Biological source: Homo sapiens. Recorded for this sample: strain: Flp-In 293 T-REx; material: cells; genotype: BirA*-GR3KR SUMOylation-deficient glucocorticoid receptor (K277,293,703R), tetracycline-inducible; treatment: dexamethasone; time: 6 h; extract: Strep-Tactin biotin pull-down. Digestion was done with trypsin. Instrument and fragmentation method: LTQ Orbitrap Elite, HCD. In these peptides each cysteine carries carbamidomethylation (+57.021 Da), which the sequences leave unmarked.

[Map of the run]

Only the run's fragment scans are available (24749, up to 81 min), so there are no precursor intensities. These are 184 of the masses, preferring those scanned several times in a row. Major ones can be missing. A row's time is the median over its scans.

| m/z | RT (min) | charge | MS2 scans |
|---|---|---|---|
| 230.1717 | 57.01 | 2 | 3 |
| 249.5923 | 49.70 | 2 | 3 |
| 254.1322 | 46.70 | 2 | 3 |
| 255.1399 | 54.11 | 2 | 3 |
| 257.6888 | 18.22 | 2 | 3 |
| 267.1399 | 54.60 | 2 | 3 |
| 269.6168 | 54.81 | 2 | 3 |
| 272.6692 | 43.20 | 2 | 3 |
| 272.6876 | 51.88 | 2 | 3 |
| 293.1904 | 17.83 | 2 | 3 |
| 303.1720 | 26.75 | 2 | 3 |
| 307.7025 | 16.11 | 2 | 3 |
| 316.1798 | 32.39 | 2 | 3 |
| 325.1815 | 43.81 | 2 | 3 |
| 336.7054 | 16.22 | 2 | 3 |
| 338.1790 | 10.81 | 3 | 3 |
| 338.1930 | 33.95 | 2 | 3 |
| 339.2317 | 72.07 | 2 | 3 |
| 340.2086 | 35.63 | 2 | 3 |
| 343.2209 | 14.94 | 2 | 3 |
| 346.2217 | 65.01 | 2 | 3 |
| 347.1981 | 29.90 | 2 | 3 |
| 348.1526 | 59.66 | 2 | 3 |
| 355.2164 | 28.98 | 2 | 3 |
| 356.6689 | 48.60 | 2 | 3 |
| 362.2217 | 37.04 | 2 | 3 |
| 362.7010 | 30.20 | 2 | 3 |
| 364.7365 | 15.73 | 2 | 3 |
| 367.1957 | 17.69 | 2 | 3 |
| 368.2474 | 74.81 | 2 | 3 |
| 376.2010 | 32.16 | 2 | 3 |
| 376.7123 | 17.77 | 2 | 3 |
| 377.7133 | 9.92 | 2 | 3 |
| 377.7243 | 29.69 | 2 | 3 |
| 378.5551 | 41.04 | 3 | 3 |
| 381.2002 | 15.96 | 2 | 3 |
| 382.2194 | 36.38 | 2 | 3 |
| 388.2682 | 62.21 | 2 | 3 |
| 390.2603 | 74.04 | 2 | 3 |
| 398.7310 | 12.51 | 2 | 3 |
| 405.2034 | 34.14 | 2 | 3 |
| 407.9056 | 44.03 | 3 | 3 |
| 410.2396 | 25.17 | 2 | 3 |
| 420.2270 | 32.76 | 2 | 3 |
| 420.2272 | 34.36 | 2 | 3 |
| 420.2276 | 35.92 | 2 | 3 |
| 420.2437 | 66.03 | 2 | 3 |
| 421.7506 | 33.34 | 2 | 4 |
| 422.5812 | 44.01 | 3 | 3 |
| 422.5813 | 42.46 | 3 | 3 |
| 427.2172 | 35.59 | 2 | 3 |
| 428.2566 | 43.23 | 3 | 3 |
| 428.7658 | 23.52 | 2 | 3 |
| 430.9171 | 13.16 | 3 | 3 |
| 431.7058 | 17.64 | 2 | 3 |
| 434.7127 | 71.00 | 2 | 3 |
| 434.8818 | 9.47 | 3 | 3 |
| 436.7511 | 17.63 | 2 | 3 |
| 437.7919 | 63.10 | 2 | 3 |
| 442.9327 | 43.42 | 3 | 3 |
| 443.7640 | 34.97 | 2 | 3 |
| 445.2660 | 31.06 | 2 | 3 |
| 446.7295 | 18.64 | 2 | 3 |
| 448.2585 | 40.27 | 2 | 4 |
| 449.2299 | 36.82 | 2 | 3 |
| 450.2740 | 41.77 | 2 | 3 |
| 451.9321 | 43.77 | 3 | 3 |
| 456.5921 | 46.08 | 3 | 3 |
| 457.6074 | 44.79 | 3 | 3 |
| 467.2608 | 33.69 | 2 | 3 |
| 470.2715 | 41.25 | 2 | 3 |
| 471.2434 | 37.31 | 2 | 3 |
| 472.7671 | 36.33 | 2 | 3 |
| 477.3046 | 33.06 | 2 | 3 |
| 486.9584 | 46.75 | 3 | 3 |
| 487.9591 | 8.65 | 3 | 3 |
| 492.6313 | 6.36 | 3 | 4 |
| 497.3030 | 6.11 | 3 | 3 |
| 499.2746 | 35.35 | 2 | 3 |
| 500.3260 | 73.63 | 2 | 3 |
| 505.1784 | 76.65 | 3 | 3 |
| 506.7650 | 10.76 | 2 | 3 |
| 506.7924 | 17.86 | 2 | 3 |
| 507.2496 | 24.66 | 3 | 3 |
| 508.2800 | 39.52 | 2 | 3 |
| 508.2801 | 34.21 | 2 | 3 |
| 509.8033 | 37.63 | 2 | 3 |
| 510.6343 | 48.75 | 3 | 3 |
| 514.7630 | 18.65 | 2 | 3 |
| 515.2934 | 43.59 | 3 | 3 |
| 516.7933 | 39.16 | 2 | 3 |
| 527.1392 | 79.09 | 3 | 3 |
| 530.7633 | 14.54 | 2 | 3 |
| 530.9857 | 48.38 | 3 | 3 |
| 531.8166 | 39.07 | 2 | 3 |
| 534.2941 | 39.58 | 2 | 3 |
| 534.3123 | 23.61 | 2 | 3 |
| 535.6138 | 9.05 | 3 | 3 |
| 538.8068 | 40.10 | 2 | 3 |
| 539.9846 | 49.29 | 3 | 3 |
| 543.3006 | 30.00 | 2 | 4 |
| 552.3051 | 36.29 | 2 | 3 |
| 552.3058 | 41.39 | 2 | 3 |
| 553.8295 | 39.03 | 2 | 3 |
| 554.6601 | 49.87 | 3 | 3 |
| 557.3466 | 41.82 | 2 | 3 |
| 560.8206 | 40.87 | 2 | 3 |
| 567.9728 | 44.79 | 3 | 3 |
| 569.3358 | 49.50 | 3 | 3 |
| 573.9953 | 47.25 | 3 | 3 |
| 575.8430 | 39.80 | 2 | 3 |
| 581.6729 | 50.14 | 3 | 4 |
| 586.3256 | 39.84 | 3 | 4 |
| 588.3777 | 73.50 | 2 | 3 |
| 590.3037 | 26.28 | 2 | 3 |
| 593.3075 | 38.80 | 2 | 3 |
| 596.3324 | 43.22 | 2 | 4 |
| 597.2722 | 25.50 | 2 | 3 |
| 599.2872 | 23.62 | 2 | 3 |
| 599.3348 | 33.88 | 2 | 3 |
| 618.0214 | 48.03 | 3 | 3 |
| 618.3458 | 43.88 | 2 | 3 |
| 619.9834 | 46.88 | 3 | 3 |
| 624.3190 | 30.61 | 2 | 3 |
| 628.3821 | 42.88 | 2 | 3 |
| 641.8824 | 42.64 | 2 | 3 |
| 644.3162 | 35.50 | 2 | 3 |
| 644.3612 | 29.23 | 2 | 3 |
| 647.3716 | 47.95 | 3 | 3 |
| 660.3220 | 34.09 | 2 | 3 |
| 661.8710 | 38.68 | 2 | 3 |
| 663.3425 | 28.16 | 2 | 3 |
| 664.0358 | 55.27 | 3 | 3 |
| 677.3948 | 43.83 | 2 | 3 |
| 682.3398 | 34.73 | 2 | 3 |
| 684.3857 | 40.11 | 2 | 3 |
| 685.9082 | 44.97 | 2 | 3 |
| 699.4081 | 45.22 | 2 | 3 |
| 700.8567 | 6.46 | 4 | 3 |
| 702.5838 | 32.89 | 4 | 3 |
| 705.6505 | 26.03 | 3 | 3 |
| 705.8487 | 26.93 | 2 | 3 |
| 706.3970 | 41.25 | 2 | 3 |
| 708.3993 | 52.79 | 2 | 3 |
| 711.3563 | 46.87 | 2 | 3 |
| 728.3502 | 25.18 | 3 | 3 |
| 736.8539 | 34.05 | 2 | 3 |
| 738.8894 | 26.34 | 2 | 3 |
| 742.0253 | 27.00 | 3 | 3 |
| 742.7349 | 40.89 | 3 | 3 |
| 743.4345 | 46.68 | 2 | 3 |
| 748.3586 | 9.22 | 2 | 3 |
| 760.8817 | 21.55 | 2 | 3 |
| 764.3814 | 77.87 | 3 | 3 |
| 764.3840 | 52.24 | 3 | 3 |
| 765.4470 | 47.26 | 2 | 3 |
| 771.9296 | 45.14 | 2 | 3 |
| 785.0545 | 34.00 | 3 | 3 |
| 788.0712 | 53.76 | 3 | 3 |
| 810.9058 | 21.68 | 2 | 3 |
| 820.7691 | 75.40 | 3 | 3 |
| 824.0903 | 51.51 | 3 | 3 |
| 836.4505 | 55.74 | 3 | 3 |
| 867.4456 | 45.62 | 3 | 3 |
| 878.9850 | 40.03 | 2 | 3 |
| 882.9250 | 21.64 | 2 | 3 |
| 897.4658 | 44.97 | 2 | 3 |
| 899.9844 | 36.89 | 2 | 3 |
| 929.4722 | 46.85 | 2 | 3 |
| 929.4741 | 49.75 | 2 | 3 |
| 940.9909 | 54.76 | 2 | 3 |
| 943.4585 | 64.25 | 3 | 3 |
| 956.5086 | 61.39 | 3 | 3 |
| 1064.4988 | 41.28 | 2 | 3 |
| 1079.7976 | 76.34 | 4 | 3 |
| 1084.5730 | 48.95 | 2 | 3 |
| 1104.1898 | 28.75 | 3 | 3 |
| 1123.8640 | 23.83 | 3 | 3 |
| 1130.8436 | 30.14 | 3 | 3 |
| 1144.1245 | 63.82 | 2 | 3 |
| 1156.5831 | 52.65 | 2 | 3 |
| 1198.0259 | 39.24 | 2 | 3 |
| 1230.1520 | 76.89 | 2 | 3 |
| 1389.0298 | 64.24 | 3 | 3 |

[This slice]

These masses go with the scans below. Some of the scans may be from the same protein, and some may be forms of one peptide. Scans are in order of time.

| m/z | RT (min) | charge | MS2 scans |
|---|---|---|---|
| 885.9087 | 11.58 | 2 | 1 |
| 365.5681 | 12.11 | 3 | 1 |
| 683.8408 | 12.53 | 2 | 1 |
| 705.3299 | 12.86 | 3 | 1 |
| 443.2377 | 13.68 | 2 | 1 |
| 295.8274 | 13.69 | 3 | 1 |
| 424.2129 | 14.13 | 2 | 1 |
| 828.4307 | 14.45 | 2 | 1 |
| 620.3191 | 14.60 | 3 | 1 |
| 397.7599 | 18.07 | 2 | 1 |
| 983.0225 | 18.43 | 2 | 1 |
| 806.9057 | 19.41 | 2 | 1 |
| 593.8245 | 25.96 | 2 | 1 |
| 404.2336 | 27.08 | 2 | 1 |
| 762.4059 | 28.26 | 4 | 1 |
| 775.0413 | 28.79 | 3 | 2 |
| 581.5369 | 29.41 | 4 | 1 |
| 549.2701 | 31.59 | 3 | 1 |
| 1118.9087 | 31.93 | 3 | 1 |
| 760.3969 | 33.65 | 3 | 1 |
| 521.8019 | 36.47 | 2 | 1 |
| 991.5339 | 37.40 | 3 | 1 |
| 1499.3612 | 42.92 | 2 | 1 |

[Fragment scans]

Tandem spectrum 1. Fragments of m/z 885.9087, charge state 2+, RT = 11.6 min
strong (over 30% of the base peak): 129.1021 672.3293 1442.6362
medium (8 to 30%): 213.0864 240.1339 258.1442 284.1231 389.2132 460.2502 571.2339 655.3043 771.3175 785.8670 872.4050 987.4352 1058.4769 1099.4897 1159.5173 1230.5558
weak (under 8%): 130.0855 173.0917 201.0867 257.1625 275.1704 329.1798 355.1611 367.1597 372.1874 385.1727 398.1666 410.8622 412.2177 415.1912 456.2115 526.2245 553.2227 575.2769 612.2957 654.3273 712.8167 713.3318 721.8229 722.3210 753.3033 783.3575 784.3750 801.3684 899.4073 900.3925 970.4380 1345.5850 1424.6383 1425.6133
Peptide call: AEKPDATADAEPDANQK [0.99]
Source protein: Msx2-interacting protein (SPEN, Q96T58)
Peak assignments: 129.1021: y1-H2O, 130.0855: y1-NH3, 173.0917: a2, 201.0867: b2, 213.0864: internal-PD, 257.1625: y2-H2O, 258.1442: y2-NH3, 275.1704: y2, 284.1231: internal-PDA, 329.1798: b3, 372.1874: y3-NH3, 385.1727: internal-PDAT, 389.2132: y3, 398.1666: internal-PDAN, 412.2177: internal-KPDA, 460.2502: y4, 526.2245: internal-PDANQ, 571.2339: internal-PDATAD, 575.2769: y5, 612.2957: b6, 655.3043: y6-NH3, 672.3293: y6, 712.8167: y14-H2O 2+, 721.8229: y14 2+, 722.3210: y14 2+ M+1, 783.3575: y7-H2O, 784.3750: b8, 785.8670: y15 2+, 801.3684: y7, 872.4050: y8, 899.4073: b9, 970.4380: b10, 987.4352: y9, 1058.4769: y10, 1099.4897: b11, 1159.5173: y11, 1230.5558: y12, 1345.5850: y13, 1424.6383: y14-H2O, 1425.6133: y14-NH3, 1442.6362: y14

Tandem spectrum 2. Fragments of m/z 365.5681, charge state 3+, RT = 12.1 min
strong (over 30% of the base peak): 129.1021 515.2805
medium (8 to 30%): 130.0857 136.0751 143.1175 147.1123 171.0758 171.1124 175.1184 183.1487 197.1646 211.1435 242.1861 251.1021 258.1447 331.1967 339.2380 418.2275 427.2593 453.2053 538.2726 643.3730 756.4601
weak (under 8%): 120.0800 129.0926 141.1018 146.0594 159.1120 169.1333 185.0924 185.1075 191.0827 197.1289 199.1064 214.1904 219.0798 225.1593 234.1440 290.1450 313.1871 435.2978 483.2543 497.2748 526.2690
Peptide call: KIPLKPSPSK [0.99]
Source protein: Phosphatidylinositol 4-phosphate 5-kinase type-1 alpha (PIP5K1A, Q99755) (or a close relative)
Peak assignments: 129.1021: y1-H2O, 130.0857: y1-NH3, 147.1123: y1, 214.1904: a2, 225.1593: b2-NH3, 234.1440: y2, 242.1861: b2, 258.1447: y5 2+, 313.1871: y3-H2O, 331.1967: y3, 339.2380: b3, 418.2275: y4, 427.2593: y8 2+, 435.2978: b4-NH3, 497.2748: y5-H2O, 515.2805: y5, 643.3730: y6, 756.4601: y7

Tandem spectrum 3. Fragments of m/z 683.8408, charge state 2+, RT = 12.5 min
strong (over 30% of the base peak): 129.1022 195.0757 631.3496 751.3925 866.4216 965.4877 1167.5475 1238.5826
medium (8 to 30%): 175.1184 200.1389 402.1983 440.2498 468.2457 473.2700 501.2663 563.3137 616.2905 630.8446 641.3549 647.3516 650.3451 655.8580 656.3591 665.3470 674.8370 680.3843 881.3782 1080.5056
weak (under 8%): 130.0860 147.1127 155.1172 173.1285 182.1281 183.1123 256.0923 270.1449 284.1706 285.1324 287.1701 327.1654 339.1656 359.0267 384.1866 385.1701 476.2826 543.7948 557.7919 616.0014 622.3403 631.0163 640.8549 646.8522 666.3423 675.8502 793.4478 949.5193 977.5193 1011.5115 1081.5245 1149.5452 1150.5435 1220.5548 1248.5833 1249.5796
Peptide call: KASDVDTSSSTLR [0.99]
Source protein: Msx2-interacting protein (SPEN, Q96T58)
Peak assignments: 175.1184: y1, 182.1281: b2-H2O, 183.1123: b2-NH3, 200.1389: b2, 270.1449: b3-NH3, 287.1701: b3, 384.1866: b4-H2O, 385.1701: b4-NH3, 402.1983: b4, 473.2700: a5, 476.2826: y4, 501.2663: b5, 563.3137: y5, 616.2905: b6, 650.3451: y6, 674.8370: precursor-H2O 2+, 751.3925: y7, 866.4216: y8, 965.4877: y9, 1080.5056: y10, 1149.5452: y11-H2O, 1150.5435: y11-H2O M+1, 1167.5475: y11, 1238.5826: y12

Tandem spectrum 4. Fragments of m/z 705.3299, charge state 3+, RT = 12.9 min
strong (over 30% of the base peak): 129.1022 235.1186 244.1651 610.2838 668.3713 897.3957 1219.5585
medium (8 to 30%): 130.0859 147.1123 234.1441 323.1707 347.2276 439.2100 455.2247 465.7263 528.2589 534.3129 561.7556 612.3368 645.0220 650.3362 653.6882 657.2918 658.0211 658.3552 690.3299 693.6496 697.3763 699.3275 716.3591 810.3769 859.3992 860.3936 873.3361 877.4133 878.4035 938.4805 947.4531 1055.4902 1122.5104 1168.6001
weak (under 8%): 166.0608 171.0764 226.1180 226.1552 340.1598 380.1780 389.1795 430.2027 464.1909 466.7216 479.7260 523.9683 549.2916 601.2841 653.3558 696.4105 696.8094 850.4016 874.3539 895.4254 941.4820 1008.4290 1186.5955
Peptide call: QSEKPHSTPPQSCTSDLSK [0.99]
Source protein: Msx2-interacting protein (SPEN, Q96T58)
Peak assignments: 129.1022: y1-H2O, 130.0859: y1-NH3, 147.1123: y1, 226.1180: internal-PQ, 226.1552: internal-KP, 234.1441: y2, 235.1186: internal-PH, 323.1707: internal-PPQ, 347.2276: y3, 389.1795: b7-NH3 2+, 439.2100: b8-H2O 2+, 455.2247: b4-H2O, 549.2916: y5, 561.7556: y10 2+, 601.2841: y11-H2O 2+, 610.2838: y11 2+, 650.3362: y6, 699.3275: precursor-H2O 3+, 877.4133: b8-H2O, 878.4035: b8-NH3, 895.4254: b8, 897.3957: y8, 1008.4290: y9-NH3, 1122.5104: y10, 1219.5585: y11

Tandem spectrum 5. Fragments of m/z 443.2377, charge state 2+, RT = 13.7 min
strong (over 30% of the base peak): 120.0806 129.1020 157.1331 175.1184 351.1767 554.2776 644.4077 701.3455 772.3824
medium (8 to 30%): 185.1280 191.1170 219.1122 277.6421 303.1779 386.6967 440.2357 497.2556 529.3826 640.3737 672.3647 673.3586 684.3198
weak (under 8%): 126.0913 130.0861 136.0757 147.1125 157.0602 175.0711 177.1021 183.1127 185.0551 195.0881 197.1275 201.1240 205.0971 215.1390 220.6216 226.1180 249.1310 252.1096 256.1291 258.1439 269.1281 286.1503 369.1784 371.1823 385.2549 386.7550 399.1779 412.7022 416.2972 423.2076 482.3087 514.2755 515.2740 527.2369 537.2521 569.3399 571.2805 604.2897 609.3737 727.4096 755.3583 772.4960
Peptide call: IAFGGHQR [0.99]
Source protein: Structural maintenance of chromosomes protein 1A (SMC1A, Q14683)
Peak assignments: 120.0806: Imm-F, 157.1331: a2, 175.1184: y1, 177.1021: internal-FG-CO, 185.1280: b2, 191.1170: internal-AF-CO, 195.0881: internal-GH, 205.0971: internal-FG, 219.1122: internal-AF, 249.1310: y4 2+, 252.1096: internal-GGH, 269.1281: y5-NH3 2+, 277.6421: y5 2+, 286.1503: y2-NH3, 303.1779: y2, 351.1767: y6 2+, 386.6967: y7 2+, 399.1779: internal-FGGH, 423.2076: y3-NH3, 440.2357: y3, 497.2556: y4, 537.2521: y5-NH3, 554.2776: y5, 684.3198: y6-NH3, 701.3455: y6, 755.3583: y7-NH3, 772.3824: y7

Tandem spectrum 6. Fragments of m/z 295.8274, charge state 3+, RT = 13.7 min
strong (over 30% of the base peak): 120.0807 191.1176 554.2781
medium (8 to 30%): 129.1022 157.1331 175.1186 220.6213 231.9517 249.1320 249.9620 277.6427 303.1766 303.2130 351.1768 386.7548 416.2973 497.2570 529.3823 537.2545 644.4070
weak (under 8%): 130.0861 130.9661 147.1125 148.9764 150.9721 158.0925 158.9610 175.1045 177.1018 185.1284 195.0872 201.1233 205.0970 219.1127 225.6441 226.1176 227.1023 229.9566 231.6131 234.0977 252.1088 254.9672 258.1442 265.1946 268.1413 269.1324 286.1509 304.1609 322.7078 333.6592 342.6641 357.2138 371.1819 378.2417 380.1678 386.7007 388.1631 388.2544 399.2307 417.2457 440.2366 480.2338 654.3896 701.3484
The same neutral mass as scan 5, at another charge and at about the same time. The peaks in common include scan 5's y2, y3, y4, y4 2+, y5, y5 2+, y6 and y6 2+.
Peptide call: IAFGGHQR [0.99]
Source protein: Structural maintenance of chromosomes protein 1A (SMC1A, Q14683)
Peak assignments: 120.0807: Imm-F, 157.1331: a2, 158.0925: y1-NH3, 175.1186: y1, 177.1018: internal-FG-CO, 185.1284: b2, 191.1176: internal-AF-CO, 195.0872: internal-GH, 205.0970: internal-FG, 219.1127: internal-AF, 220.6213: y3 2+, 249.1320: y4 2+, 252.1088: internal-GGH, 269.1324: y5-NH3 2+, 277.6427: y5 2+, 286.1509: y2-NH3, 303.1766: y2, 342.6641: y6-NH3 2+, 351.1768: y6 2+, 380.1678: internal-GGHQ, 440.2366: y3, 480.2338: y4-NH3, 497.2570: y4, 537.2545: y5-NH3, 554.2781: y5, 701.3484: y6

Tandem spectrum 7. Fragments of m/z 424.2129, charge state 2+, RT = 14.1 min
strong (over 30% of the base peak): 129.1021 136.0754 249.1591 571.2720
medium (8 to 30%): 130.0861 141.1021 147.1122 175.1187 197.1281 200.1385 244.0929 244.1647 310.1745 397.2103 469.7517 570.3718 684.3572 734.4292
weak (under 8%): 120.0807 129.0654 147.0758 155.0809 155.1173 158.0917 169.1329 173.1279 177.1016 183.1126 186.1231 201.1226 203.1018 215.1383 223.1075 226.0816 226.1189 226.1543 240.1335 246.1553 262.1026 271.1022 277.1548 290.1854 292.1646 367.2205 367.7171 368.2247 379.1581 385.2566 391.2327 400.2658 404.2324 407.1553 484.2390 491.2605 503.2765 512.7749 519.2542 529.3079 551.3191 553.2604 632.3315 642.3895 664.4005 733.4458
Peptide call: YISSSYK [0.99]
Source protein: ATP-dependent RNA helicase DDX54 (DDX54, Q8TDD1)
Peak assignments: 129.1021: y1-H2O, 130.0861: y1-NH3, 136.0754: Imm-Y, 147.1122: y1, 173.1279: internal-IS-CO, 183.1126: internal-IS-H2O, 201.1226: internal-IS, 244.0929: internal-SSS-H2O, 249.1591: a2, 262.1026: internal-SSS, 277.1548: b2, 292.1646: y2-H2O, 310.1745: y2, 397.2103: y3, 484.2390: y4, 553.2604: y5-H2O, 571.2720: y5, 684.3572: y6

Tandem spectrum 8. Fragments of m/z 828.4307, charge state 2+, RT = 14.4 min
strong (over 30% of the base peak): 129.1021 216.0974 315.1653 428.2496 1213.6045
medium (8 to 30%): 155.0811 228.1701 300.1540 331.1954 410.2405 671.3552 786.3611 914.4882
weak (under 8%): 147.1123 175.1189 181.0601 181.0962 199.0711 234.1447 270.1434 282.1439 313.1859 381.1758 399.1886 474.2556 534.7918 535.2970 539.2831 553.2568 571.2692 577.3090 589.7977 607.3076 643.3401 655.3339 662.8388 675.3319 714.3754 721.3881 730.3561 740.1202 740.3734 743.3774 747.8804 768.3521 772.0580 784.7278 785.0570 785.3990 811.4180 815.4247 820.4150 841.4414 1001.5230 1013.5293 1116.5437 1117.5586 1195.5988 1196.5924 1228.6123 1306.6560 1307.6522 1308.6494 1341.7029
Peptide call: SQVKPDSVTASQPPSK [0.99]
Source protein: Msx2-interacting protein (SPEN, Q96T58)
Peak assignments: 129.1021: y1-H2O, 147.1123: y1, 199.0711: b2-NH3, 216.0974: b2, 228.1701: internal-VK, 234.1447: y2, 282.1439: internal-PPS, 313.1859: y3-H2O, 315.1653: b3, 331.1954: y3, 399.1886: internal-PDSV, 410.2405: y4-H2O, 428.2496: y4, 539.2831: y5-NH3, 571.2692: internal-PDSVTA, 607.3076: y12 2+, 643.3401: y6, 655.3339: b6, 662.8388: y13-NH3 2+, 671.3552: y13 2+, 714.3754: y7, 815.4247: y8, 841.4414: b8, 914.4882: y9, 1001.5230: y10, 1013.5293: b10, 1116.5437: y11, 1195.5988: y12-H2O, 1196.5924: y12-H2O M+1, 1213.6045: y12, 1228.6123: b12, 1307.6522: b13-H2O, 1308.6494: b13-NH3, 1341.7029: y13

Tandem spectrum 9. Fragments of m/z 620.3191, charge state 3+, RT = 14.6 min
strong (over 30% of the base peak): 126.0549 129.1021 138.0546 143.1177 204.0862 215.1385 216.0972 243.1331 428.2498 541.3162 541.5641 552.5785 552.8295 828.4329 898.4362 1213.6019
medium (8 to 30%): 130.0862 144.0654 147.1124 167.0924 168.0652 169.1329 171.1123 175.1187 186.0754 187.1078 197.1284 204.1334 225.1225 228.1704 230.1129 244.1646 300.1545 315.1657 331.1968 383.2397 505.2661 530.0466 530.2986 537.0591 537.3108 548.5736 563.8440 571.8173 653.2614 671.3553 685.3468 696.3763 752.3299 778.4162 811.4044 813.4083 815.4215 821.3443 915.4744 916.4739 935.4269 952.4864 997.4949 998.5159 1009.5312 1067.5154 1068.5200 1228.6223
Peptide call: SQVKPDSVTASQPPSK with O-linked sugar of composition HexNAc1 (+203.079 Da) (unlocalised) [0.90]
Source protein: Msx2-interacting protein (SPEN, Q96T58)
Peak assignments: 129.1021: y1-H2O, 130.0862: y1-NH3, 138.0546: ox HexNAc fragment, 144.0654: ox HexNAc fragment, 147.1124: y1, 168.0652: ox HexNAc-2H2O, 186.0754: ox HexNAc-H2O, 187.1078: internal-SV, 204.0862: ox HexNAc, 216.0972: b2, 228.1704: internal-VK, 315.1657: b3, 331.1968: y3, 428.2498: y4, 671.3553: y13 2+, 815.4215: y8, 828.4329: Y0 2+, 1213.6019: y12, 1228.6223: b12

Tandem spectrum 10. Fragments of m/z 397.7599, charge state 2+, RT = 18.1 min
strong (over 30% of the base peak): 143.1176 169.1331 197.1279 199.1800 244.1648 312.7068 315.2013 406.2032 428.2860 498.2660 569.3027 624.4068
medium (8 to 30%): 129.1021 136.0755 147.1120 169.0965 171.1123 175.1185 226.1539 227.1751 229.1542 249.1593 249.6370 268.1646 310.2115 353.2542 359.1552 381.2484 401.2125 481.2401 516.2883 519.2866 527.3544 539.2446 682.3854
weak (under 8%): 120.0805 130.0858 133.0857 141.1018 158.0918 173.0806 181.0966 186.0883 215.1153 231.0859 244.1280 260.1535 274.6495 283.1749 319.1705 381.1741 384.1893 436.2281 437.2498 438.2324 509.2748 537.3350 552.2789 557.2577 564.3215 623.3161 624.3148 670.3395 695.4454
Peptide call: VAPVIAPK [0.99]
Source protein: Msx2-interacting protein (SPEN, Q96T58)
Peak assignments: 129.1021: y1-H2O, 130.0858: y1-NH3, 143.1176: a2, 147.1120: y1, 171.1123: b2, 226.1539: y2-H2O, 244.1648: y2, 268.1646: b3, 310.2115: internal-PVI, 312.7068: y6 2+, 315.2013: y3, 381.2484: internal-APVI, 428.2860: y4, 527.3544: y5, 624.4068: y6, 695.4454: y7
Another precursor seems to contribute: IIAPPER [z=2] - 175.1185: y1, 227.1751: b2, 401.2125: y3, 498.2660: y4, 569.3027: y5, 682.3854: y6

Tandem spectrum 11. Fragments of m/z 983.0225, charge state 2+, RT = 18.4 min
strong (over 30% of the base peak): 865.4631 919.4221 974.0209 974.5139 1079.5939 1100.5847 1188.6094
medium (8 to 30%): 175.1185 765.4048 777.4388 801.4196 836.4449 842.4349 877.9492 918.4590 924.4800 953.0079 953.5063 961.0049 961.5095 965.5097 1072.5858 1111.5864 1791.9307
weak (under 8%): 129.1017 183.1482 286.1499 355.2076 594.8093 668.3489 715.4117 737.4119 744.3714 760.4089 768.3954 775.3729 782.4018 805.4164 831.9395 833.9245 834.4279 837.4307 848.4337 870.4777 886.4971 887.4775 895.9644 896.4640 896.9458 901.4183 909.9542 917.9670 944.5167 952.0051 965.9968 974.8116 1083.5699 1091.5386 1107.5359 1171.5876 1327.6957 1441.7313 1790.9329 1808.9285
Peptide call: LPAGPANRPPEPHTQVQR [0.99]
Source protein: Msx2-interacting protein (SPEN, Q96T58)
Peak assignments: 175.1185: y1, 183.1482: a2, 286.1499: y2-NH3, 594.8093: y10 2+, 760.4089: b8-NH3, 765.4048: y13 2+, 777.4388: b8, 782.4018: b15 2+, 805.4164: y14-NH3 2+, 831.9395: b16 2+, 833.9245: y15-NH3 2+, 834.4279: y15-NH3 2+ M+1, 842.4349: y15 2+, 848.4337: y7-NH3, 865.4631: y7, 877.9492: y16 2+, 895.9644: b17 2+, 917.9670: y17-NH3 2+, 974.0209: precursor-H2O 2+, 974.5139: precursor-NH3 2+, 1072.5858: a11, 1083.5699: b11-NH3, 1100.5847: b11, 1171.5876: y10-NH3, 1188.6094: y10, 1327.6957: y11-NH3, 1441.7313: y12-NH3, 1790.9329: b17

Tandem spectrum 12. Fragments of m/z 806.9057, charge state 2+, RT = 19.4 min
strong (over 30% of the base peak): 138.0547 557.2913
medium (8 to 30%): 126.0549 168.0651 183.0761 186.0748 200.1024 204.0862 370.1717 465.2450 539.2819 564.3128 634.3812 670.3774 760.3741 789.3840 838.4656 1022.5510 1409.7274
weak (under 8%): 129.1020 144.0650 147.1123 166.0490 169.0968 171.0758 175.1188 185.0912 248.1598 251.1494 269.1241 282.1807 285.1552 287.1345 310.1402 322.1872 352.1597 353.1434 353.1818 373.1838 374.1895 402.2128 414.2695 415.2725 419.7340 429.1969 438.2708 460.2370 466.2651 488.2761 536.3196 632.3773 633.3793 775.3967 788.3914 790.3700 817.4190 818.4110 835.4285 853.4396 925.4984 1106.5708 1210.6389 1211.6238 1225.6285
Peptide call: AQSTPSPALPPDTK with O-linked sugar of composition HexNAc1 (+203.079 Da) (unlocalised) [0.90]
Source protein: Msx2-interacting protein (SPEN, Q96T58)
Peak assignments: 129.1020: y1-H2O, 138.0547: ox HexNAc fragment, 144.0650: ox HexNAc fragment, 147.1123: y1, 168.0651: ox HexNAc-2H2O, 169.0968: internal-PA, 183.0761: b2-NH3, 185.0912: internal-PS, 186.0748: ox HexNAc-H2O, 200.1024: b2, 204.0862: ox HexNAc, 248.1598: y2, 269.1241: b3-H2O, 282.1807: internal-PAL, 287.1345: b3, 310.1402: internal-PPD, 353.1818: internal-PSPA, 370.1717: b4-H2O, 419.7340: y8 2+, 460.2370: y4, 466.2651: internal-PSPAL, 539.2819: y5-H2O, 557.2913: y5, 670.3774: y6, 835.4285: b9-H2O, 838.4656: y8, 853.4396: b9, 925.4984: y9, 1022.5510: y10, 1106.5708: y11-NH3, 1210.6389: y12, 1409.7274: Y0

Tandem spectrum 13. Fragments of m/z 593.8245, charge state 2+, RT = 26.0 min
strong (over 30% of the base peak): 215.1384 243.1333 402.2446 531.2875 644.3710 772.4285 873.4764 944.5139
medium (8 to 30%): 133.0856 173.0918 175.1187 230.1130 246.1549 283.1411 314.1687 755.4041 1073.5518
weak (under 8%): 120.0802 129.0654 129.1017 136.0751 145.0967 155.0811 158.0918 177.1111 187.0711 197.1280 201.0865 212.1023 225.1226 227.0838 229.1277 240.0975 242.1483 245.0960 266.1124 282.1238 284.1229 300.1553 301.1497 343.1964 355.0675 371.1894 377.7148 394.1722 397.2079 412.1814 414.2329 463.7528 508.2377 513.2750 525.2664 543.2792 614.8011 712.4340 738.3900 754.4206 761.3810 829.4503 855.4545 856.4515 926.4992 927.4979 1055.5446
Peptide call: LEATQLEGVAR [0.99]
Source protein: Msx2-interacting protein (SPEN, Q96T58)
Peak assignments: 145.0967: internal-AT-CO, 155.0811: internal-AT-H2O, 158.0918: y1-NH3, 173.0918: internal-AT, 175.1187: y1, 187.0711: internal-EG, 201.0865: internal-EA, 212.1023: internal-TQ-H2O, 215.1384: a2, 225.1226: b2-H2O, 229.1277: y2-NH3, 230.1130: internal-TQ, 242.1483: internal-QL, 243.1333: b2, 246.1549: y2, 283.1411: internal-ATQ-H2O, 300.1553: internal-LEG, 301.1497: internal-ATQ, 314.1687: b3, 343.1964: internal-TQL, 371.1894: internal-QLE, 377.7148: y7-H2O 2+, 397.2079: b4-H2O, 402.2446: y4, 414.2329: internal-ATQL, 463.7528: y9-H2O 2+, 513.2750: y5-H2O, 525.2664: b5-H2O, 531.2875: y5, 543.2792: b5, 644.3710: y6, 754.4206: y7-H2O, 755.4041: y7-NH3, 772.4285: y7, 856.4515: y8-NH3, 873.4764: y8, 926.4992: y9-H2O, 927.4979: y9-H2O M+1, 944.5139: y9, 1055.5446: y10-H2O, 1073.5518: y10

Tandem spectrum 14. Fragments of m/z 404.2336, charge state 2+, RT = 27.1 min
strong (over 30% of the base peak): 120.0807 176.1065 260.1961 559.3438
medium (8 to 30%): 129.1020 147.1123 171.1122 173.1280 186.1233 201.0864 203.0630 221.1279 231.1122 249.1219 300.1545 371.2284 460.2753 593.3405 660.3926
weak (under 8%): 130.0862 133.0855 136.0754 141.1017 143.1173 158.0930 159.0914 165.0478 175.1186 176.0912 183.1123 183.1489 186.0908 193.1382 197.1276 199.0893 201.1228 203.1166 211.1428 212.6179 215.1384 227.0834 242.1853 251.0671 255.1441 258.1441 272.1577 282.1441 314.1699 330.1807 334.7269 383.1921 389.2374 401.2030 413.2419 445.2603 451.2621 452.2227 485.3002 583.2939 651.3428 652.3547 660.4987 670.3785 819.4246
Peptide call: FTVAELK [0.99]
Source protein: Splicing factor 3B subunit 2 (SF3B2, Q13435)
Peak assignments: 120.0807: Imm-F, 129.1020: y1-H2O, 130.0862: y1-NH3, 143.1173: internal-VA-CO, 147.1123: y1, 171.1122: internal-VA, 173.1280: internal-TV-CO, 183.1123: internal-TV-H2O, 201.0864: internal-AE, 201.1228: internal-TV, 221.1279: a2, 231.1122: b2-H2O, 242.1853: y2-H2O, 249.1219: b2, 260.1961: y2, 272.1577: internal-TVA, 282.1441: internal-VAE-H2O, 300.1545: internal-VAE, 314.1699: internal-AEL, 330.1807: b3-H2O, 371.2284: y3-H2O, 389.2374: y3, 401.2030: internal-TVAE, 460.2753: y4, 559.3438: y5, 660.3926: y6

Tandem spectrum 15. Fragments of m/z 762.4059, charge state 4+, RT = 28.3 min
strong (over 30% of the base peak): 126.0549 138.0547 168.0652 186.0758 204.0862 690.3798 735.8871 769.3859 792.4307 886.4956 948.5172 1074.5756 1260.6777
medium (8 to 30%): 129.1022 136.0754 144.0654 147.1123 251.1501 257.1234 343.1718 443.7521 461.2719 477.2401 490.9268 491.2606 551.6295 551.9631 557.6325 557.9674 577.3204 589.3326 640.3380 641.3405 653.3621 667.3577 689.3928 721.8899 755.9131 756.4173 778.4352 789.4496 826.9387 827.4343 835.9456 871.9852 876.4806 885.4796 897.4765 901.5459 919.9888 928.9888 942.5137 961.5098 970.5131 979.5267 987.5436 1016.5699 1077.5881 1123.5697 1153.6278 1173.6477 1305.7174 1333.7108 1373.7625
Peptide call: ADRPSLEKPEPIHLSVSTPVTQGGTVK with O-linked sugar of composition HexNAc1 (+203.079 Da); the site is not settled [0.90]
Source protein: Msx2-interacting protein (SPEN, Q96T58)
Peak assignments: 129.1022: y1-H2O, 138.0547: ox HexNAc fragment, 144.0654: ox HexNAc fragment, 147.1123: y1, 168.0652: ox HexNAc-2H2O, 186.0758: ox HexNAc-H2O, 204.0862: ox HexNAc, 251.1501: internal-IH, 343.1718: b3, 443.7521: y9 2+, 461.2719: y5, 490.9268: b13 3+, 491.2606: b13 3+ M+1, 557.6325: b15 3+, 557.9674: b15 3+ M+1, 589.3326: y6, 640.3380: b6, 667.3577: b12 2+, 690.3798: y7, 735.8871: b13 2+, 755.9131: y15 2+, 756.4173: y15 2+ M+1, 769.3859: b7, 789.4496: y8, 792.4307: b14 2+, 826.9387: b15-H2O 2+, 827.4343: b15-NH3 2+, 835.9456: b15 2+, 876.4806: b16-H2O 2+, 885.4796: b16 2+, 886.4956: y9, 897.4765: b8, 919.9888: b17-H2O 2+, 928.9888: b17 2+, 948.5172: Y0 3+, 970.5131: y10-NH3, 979.5267: b18 2+, 987.5436: y10, 1074.5756: y11, 1077.5881: b20 2+, 1123.5697: b10, 1173.6477: y12, 1260.6777: y13, 1305.7174: a12, 1333.7108: b12, 1373.7625: y14

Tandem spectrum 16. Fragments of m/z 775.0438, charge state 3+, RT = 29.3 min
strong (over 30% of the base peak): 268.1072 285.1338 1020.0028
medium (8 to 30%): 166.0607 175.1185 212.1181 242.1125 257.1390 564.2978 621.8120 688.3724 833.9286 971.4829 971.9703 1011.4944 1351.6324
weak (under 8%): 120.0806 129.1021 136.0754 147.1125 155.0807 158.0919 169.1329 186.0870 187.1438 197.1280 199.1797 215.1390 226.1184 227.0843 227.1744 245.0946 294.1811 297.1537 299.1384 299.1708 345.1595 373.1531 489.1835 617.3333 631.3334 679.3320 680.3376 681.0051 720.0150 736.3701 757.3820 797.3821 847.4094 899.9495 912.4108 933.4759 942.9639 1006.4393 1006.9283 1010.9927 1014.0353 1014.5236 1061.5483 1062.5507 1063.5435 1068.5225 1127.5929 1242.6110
Peptide call: FHPGSMPVIDDRPADAGSGAGLR [0.90]
Source protein: Msx2-interacting protein (SPEN, Q96T58)
Peak assignments: 120.0806: Imm-F, 155.0807: internal-PG, 158.0919: y1-NH3, 169.1329: internal-PV-CO, 175.1185: y1, 186.0870: internal-GAG, 197.1280: internal-PV, 242.1125: internal-PGS, 257.1390: a2, 285.1338: b2, 299.1708: internal-GAGL, 373.1531: internal-PGSM, 564.2978: y12 2+, 617.3333: y7, 621.8120: y13 2+, 679.3320: y14 2+, 680.3376: y21 3+, 688.3724: y8, 833.9286: y17 2+, 942.9639: y19 2+, 971.4829: y11, 1010.9927: y21-H2O 2+, 1011.4944: y21-NH3 2+, 1020.0028: y21 2+, 1127.5929: y12, 1242.6110: y13

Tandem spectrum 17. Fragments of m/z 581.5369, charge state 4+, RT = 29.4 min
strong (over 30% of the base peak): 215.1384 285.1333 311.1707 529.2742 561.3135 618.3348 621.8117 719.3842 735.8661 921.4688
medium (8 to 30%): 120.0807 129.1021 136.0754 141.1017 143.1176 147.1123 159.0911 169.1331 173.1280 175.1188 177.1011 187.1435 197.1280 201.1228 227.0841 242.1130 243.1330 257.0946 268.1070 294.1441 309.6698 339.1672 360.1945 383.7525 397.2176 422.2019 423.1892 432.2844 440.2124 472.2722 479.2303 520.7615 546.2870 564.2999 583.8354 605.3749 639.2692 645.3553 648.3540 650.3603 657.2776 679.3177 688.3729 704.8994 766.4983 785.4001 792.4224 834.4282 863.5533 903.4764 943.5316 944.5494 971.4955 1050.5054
Same neutral mass as scan 16, in a different charge state and at about the same time. Shared peaks include scan 16's b2, y1, y8, y11, y12 2+, y13 2+ and y14 2+.
Peptide call: FHPGSMPVIDDRPADAGSGAGLR [0.90]
Source protein: Msx2-interacting protein (SPEN, Q96T58)
Peak assignments: 120.0807: Imm-F, 175.1188: y1, 242.1130: internal-PGS, 285.1333: b2, 564.2999: y12 2+, 621.8117: y13 2+, 639.2692: b6-H2O, 657.2776: b6, 679.3177: y14 2+, 688.3729: y8, 735.8661: y15 2+, 785.4001: y16 2+, 971.4955: y11

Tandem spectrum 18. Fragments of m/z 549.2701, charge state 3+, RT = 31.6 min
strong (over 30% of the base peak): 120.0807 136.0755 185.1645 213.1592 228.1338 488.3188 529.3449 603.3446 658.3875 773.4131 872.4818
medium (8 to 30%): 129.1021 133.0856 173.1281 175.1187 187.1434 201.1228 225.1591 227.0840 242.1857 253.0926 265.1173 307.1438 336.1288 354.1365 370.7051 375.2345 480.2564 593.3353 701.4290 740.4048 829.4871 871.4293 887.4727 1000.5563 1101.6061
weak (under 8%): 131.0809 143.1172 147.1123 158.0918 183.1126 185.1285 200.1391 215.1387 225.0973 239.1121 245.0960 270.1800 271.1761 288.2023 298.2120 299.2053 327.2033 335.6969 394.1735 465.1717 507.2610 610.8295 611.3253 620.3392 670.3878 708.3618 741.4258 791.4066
Peptide call: YEDHTIFHDISLR [0.99]
Source protein: Small ribosomal subunit protein uS5m (MRPS5, P82675)
Peak assignments: 120.0807: Imm-F, 136.0755: Imm-Y, 158.0918: y1-NH3, 175.1187: y1, 265.1173: a2, 271.1761: y2-NH3, 288.2023: y2, 370.7051: y6 2+, 375.2345: y3, 488.3188: y4, 603.3446: y5, 610.8295: y10-H2O 2+, 611.3253: y10-NH3 2+, 740.4048: y6, 887.4727: y7, 1000.5563: y8, 1101.6061: y9

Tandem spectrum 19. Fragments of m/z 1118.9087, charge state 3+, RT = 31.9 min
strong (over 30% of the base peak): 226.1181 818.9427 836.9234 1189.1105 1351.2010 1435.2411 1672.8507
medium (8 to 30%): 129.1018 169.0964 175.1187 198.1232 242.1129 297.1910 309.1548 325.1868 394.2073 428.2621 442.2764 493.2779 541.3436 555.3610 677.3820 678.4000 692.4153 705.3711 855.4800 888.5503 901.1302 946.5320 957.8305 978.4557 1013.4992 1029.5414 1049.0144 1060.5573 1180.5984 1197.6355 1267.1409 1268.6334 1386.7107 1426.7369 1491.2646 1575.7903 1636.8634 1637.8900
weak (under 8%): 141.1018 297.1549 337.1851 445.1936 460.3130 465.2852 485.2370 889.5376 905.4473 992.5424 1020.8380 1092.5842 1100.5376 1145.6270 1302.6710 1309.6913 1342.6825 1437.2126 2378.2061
Peptide call: ASTPQPAPAGVPALASQHPPEEEVHYHLPVAR isolated at M+1 [0.90]
Source protein: Msx2-interacting protein (SPEN, Q96T58)
Peak assignments: 141.1018: internal-PA-CO, 169.0964: internal-PA, 175.1187: y1, 198.1232: internal-PQ-CO, 226.1181: internal-PQ, 242.1129: b3-H2O, 297.1549: internal-QPA, 325.1868: internal-PAGV, 337.1851: internal-PAPA, 394.2073: internal-PQPA, 442.2764: y4, 485.2370: b5, 493.2779: internal-PAPAGV, 555.3610: y5, 692.4153: y6, 836.9234: y14 2+, 855.4800: y7, 905.4473: y15 2+, 992.5424: y8, 1180.5984: y21-NH3 2+, 1189.1105: y21 2+, 1267.1409: y23 2+, 1302.6710: y24 2+, 1342.6825: y25-NH3 2+, 1351.2010: y25 2+, 1386.7107: y26 2+, 1426.7369: y27-NH3 2+, 1435.2411: y27 2+, 1575.7903: y13, 1672.8507: y14

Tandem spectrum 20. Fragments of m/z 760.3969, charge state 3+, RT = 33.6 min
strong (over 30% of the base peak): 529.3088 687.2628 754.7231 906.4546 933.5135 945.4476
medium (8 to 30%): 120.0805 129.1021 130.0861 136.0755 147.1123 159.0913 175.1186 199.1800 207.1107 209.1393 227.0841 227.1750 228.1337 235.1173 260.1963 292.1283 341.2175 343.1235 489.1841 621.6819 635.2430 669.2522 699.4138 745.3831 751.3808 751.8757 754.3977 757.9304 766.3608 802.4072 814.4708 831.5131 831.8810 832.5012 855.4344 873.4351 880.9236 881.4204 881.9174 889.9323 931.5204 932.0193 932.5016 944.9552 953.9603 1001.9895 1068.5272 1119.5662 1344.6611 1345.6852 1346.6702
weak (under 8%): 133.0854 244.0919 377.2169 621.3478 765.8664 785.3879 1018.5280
Peptide call: QDSSPHLTSQRPVDMVQLLK [0.90]
Source protein: Msx2-interacting protein (SPEN, Q96T58)
Peak assignments: 129.1021: y1-H2O, 130.0861: y1-NH3, 147.1123: y1, 244.0919: b2, 260.1963: y2, 341.2175: internal-VQL, 635.2430: b6-NH3, 754.3977: precursor-H2O 3+, 754.7231: precursor-NH3 3+, 757.9304: y13 2+, 765.8664: b14-H2O 2+, 766.3608: b14-NH3 2+, 814.4708: y14 2+, 831.8810: b15-NH3 2+, 880.9236: b16-H2O 2+, 881.4204: b16-NH3 2+, 881.9174: b16-NH3 2+ M+1, 889.9323: b16 2+, 931.5204: y16 2+, 932.0193: y16 2+ M+1, 944.9552: b17-H2O 2+, 945.4476: b17-NH3 2+, 953.9603: b17 2+, 1001.9895: b18-NH3 2+

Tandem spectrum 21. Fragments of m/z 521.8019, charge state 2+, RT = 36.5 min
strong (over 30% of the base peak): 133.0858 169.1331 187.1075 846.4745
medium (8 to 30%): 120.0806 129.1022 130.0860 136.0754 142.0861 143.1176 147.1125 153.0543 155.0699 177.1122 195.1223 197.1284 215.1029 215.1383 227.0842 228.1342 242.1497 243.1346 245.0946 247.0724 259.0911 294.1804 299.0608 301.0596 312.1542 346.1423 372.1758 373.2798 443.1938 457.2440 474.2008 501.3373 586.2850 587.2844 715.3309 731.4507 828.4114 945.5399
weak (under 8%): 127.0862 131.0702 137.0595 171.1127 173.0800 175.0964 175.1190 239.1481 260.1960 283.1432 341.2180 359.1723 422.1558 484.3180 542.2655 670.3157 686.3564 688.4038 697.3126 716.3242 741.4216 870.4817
Peptide call: PVDMVQLLK [0.99]
Source protein: Msx2-interacting protein (SPEN, Q96T58)
Peak assignments: 129.1022: y1-H2O, 130.0860: y1-NH3, 147.1125: y1, 169.1331: a2, 197.1284: b2, 260.1960: y2, 312.1542: b3, 341.2180: internal-VQL, 346.1423: internal-VDM, 359.1723: internal-MVQ, 373.2798: y3, 443.1938: b4, 474.2008: internal-DMVQ, 501.3373: y4, 542.2655: b5, 670.3157: b6, 731.4507: y6, 846.4745: y7, 945.5399: y8

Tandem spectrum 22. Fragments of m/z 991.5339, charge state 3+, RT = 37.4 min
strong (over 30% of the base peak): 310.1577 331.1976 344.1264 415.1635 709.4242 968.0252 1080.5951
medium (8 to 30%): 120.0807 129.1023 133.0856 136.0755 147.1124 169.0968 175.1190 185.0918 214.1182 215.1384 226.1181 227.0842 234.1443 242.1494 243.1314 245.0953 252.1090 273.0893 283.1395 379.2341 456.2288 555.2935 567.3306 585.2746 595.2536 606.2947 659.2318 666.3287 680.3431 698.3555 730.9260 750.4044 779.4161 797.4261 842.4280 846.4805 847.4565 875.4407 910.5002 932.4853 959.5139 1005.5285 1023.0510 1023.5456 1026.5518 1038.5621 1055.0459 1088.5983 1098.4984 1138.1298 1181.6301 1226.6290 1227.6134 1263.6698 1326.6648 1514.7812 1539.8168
Peptide call: IETK(bio)VLQPANLGSTLTPHHPPALPSK [0.90]
Source protein: Msx2-interacting protein (SPEN, Q96T58)
Peak assignments: 129.1023: y1-H2O, 147.1124: y1, 169.0968: internal-PA, 185.0918: internal-PS, 215.1384: a2, 226.1181: internal-QP, 234.1443: y2, 242.1494: internal-LQ, 243.1314: b2, 283.1395: internal-PAN, 331.1976: y3, 379.2341: internal-PPAL, 456.2288: internal-TK(bio), 555.2935: internal-TK(bio)V, 567.3306: internal-K(bio)VL, 680.3431: b4-H2O, 698.3555: b4, 709.4242: y7, 779.4161: b5-H2O, 797.4261: b5, 846.4805: y8, 910.5002: b6, 959.5139: y19-NH3 2+, 968.0252: y19 2+, 1023.0510: y20-H2O 2+, 1023.5456: y20-NH3 2+, 1038.5621: b7, 1080.5951: y10, 1088.5983: y21 2+, 1138.1298: y22 2+, 1181.6301: y11, 1539.8168: y15

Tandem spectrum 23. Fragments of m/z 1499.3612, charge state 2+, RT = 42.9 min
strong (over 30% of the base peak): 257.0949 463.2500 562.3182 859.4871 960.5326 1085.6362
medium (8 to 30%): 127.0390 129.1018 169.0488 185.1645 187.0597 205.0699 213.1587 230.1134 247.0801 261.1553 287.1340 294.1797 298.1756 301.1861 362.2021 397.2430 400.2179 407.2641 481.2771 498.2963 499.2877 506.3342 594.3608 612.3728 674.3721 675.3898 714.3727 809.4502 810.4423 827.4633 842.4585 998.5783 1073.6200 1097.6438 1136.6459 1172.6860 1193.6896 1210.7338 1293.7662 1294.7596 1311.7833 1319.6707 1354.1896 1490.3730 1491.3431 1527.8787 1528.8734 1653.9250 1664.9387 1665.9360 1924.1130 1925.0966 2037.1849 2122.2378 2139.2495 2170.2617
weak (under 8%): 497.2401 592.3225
Peptide call: VLTQGINTPPVLVHNQLVLTPSIVTTNK isolated at M+1 [0.99]
Source protein: Msx2-interacting protein (SPEN, Q96T58)
Peak assignments: 129.1018: y1-H2O, 185.1645: a2, 213.1587: b2, 230.1134: internal-TQ, 261.1553: y2, 287.1340: internal-TQG, 294.1797: internal-PPV, 298.1756: internal-PSI, 362.2021: y3, 397.2430: internal-PSIV, 400.2179: internal-LTQG, 407.2641: internal-PPVL, 463.2500: y4, 481.2771: b5-H2O, 499.2877: b5, 506.3342: internal-PPVLV, 562.3182: y5, 594.3608: b6-H2O, 612.3728: b6, 809.4502: b8-H2O, 810.4423: b8-NH3, 827.4633: b8, 842.4585: y8-NH3, 859.4871: y8, 960.5326: y9, 1073.6200: y10, 1085.6362: y20 2+, 1172.6860: y11, 1527.8787: y14, 1528.8734: y14 M+1, 1664.9387: y15, 1665.9360: y15 M+1, 1924.1130: b18, 2037.1849: b19, 2170.2617: y20

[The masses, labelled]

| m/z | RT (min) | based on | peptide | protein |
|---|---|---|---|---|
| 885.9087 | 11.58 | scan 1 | AEKPDATADAEPDANQK | SPEN |
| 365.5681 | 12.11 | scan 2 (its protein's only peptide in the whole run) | KIPLKPSPSK | PIP5K1A (or a close relative) (rests on one peptide) |
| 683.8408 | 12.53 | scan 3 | KASDVDTSSSTLR | SPEN |
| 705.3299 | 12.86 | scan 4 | QSEKPHSTPPQSCTSDLSK | SPEN |
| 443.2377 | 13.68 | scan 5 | IAFGGHQR | SMC1A |
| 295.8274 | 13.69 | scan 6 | IAFGGHQR | SMC1A |
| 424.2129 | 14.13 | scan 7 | YISSSYK | DDX54 |
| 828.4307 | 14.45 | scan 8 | SQVKPDSVTASQPPSK | SPEN |
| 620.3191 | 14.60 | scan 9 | SQVKPDSVTASQPPSK plus O-linked sugar of composition HexNAc1 (+203.079 Da), site not determined | SPEN |
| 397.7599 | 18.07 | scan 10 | VAPVIAPK | SPEN |
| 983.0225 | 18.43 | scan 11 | LPAGPANRPPEPHTQVQR | SPEN |
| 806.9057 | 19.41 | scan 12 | AQSTPSPALPPDTK with O-linked sugar of composition HexNAc1 (+203.079 Da) (unlocalised) | SPEN |
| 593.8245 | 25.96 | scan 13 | LEATQLEGVAR | SPEN |
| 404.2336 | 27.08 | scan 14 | FTVAELK | SF3B2 |
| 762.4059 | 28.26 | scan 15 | ADRPSLEKPEPIHLSVSTPVTQGGTVK plus O-linked sugar of composition HexNAc1 (+203.079 Da), site not determined | SPEN |
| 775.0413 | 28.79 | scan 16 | FHPGSMPVIDDRPADAGSGAGLR | SPEN |
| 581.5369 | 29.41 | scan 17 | FHPGSMPVIDDRPADAGSGAGLR | SPEN |
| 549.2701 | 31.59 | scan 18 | YEDHTIFHDISLR | MRPS5 |
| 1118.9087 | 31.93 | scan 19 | ASTPQPAPAGVPALASQHPPEEEVHYHLPVAR isolated at M+1 | SPEN |
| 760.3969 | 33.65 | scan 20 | QDSSPHLTSQRPVDMVQLLK | SPEN |
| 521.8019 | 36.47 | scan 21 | PVDMVQLLK | SPEN |
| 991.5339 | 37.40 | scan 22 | IETK(bio)VLQPANLGSTLTPHHPPALPSK | SPEN |
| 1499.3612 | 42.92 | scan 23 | VLTQGINTPPVLVHNQLVLTPSIVTTNK isolated at M+1 | SPEN |

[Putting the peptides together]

- Scans 1, 3, 4, 8, 9, 10, 11, 12, 13, 15, 16, 17, 19, 20, 21, 22 and 23: 15 peptides of Msx2-interacting protein (SPEN, Q96T58). These scans cover residues 1774-1790, 2386-2404, 2510-2535, 2610-2617, 2785-2807, 2854-2869, 2904-2958, 2968-2993, 3137-3168, 3404-3421, 3484-3503 and 3555-3565 of its 3664 residues.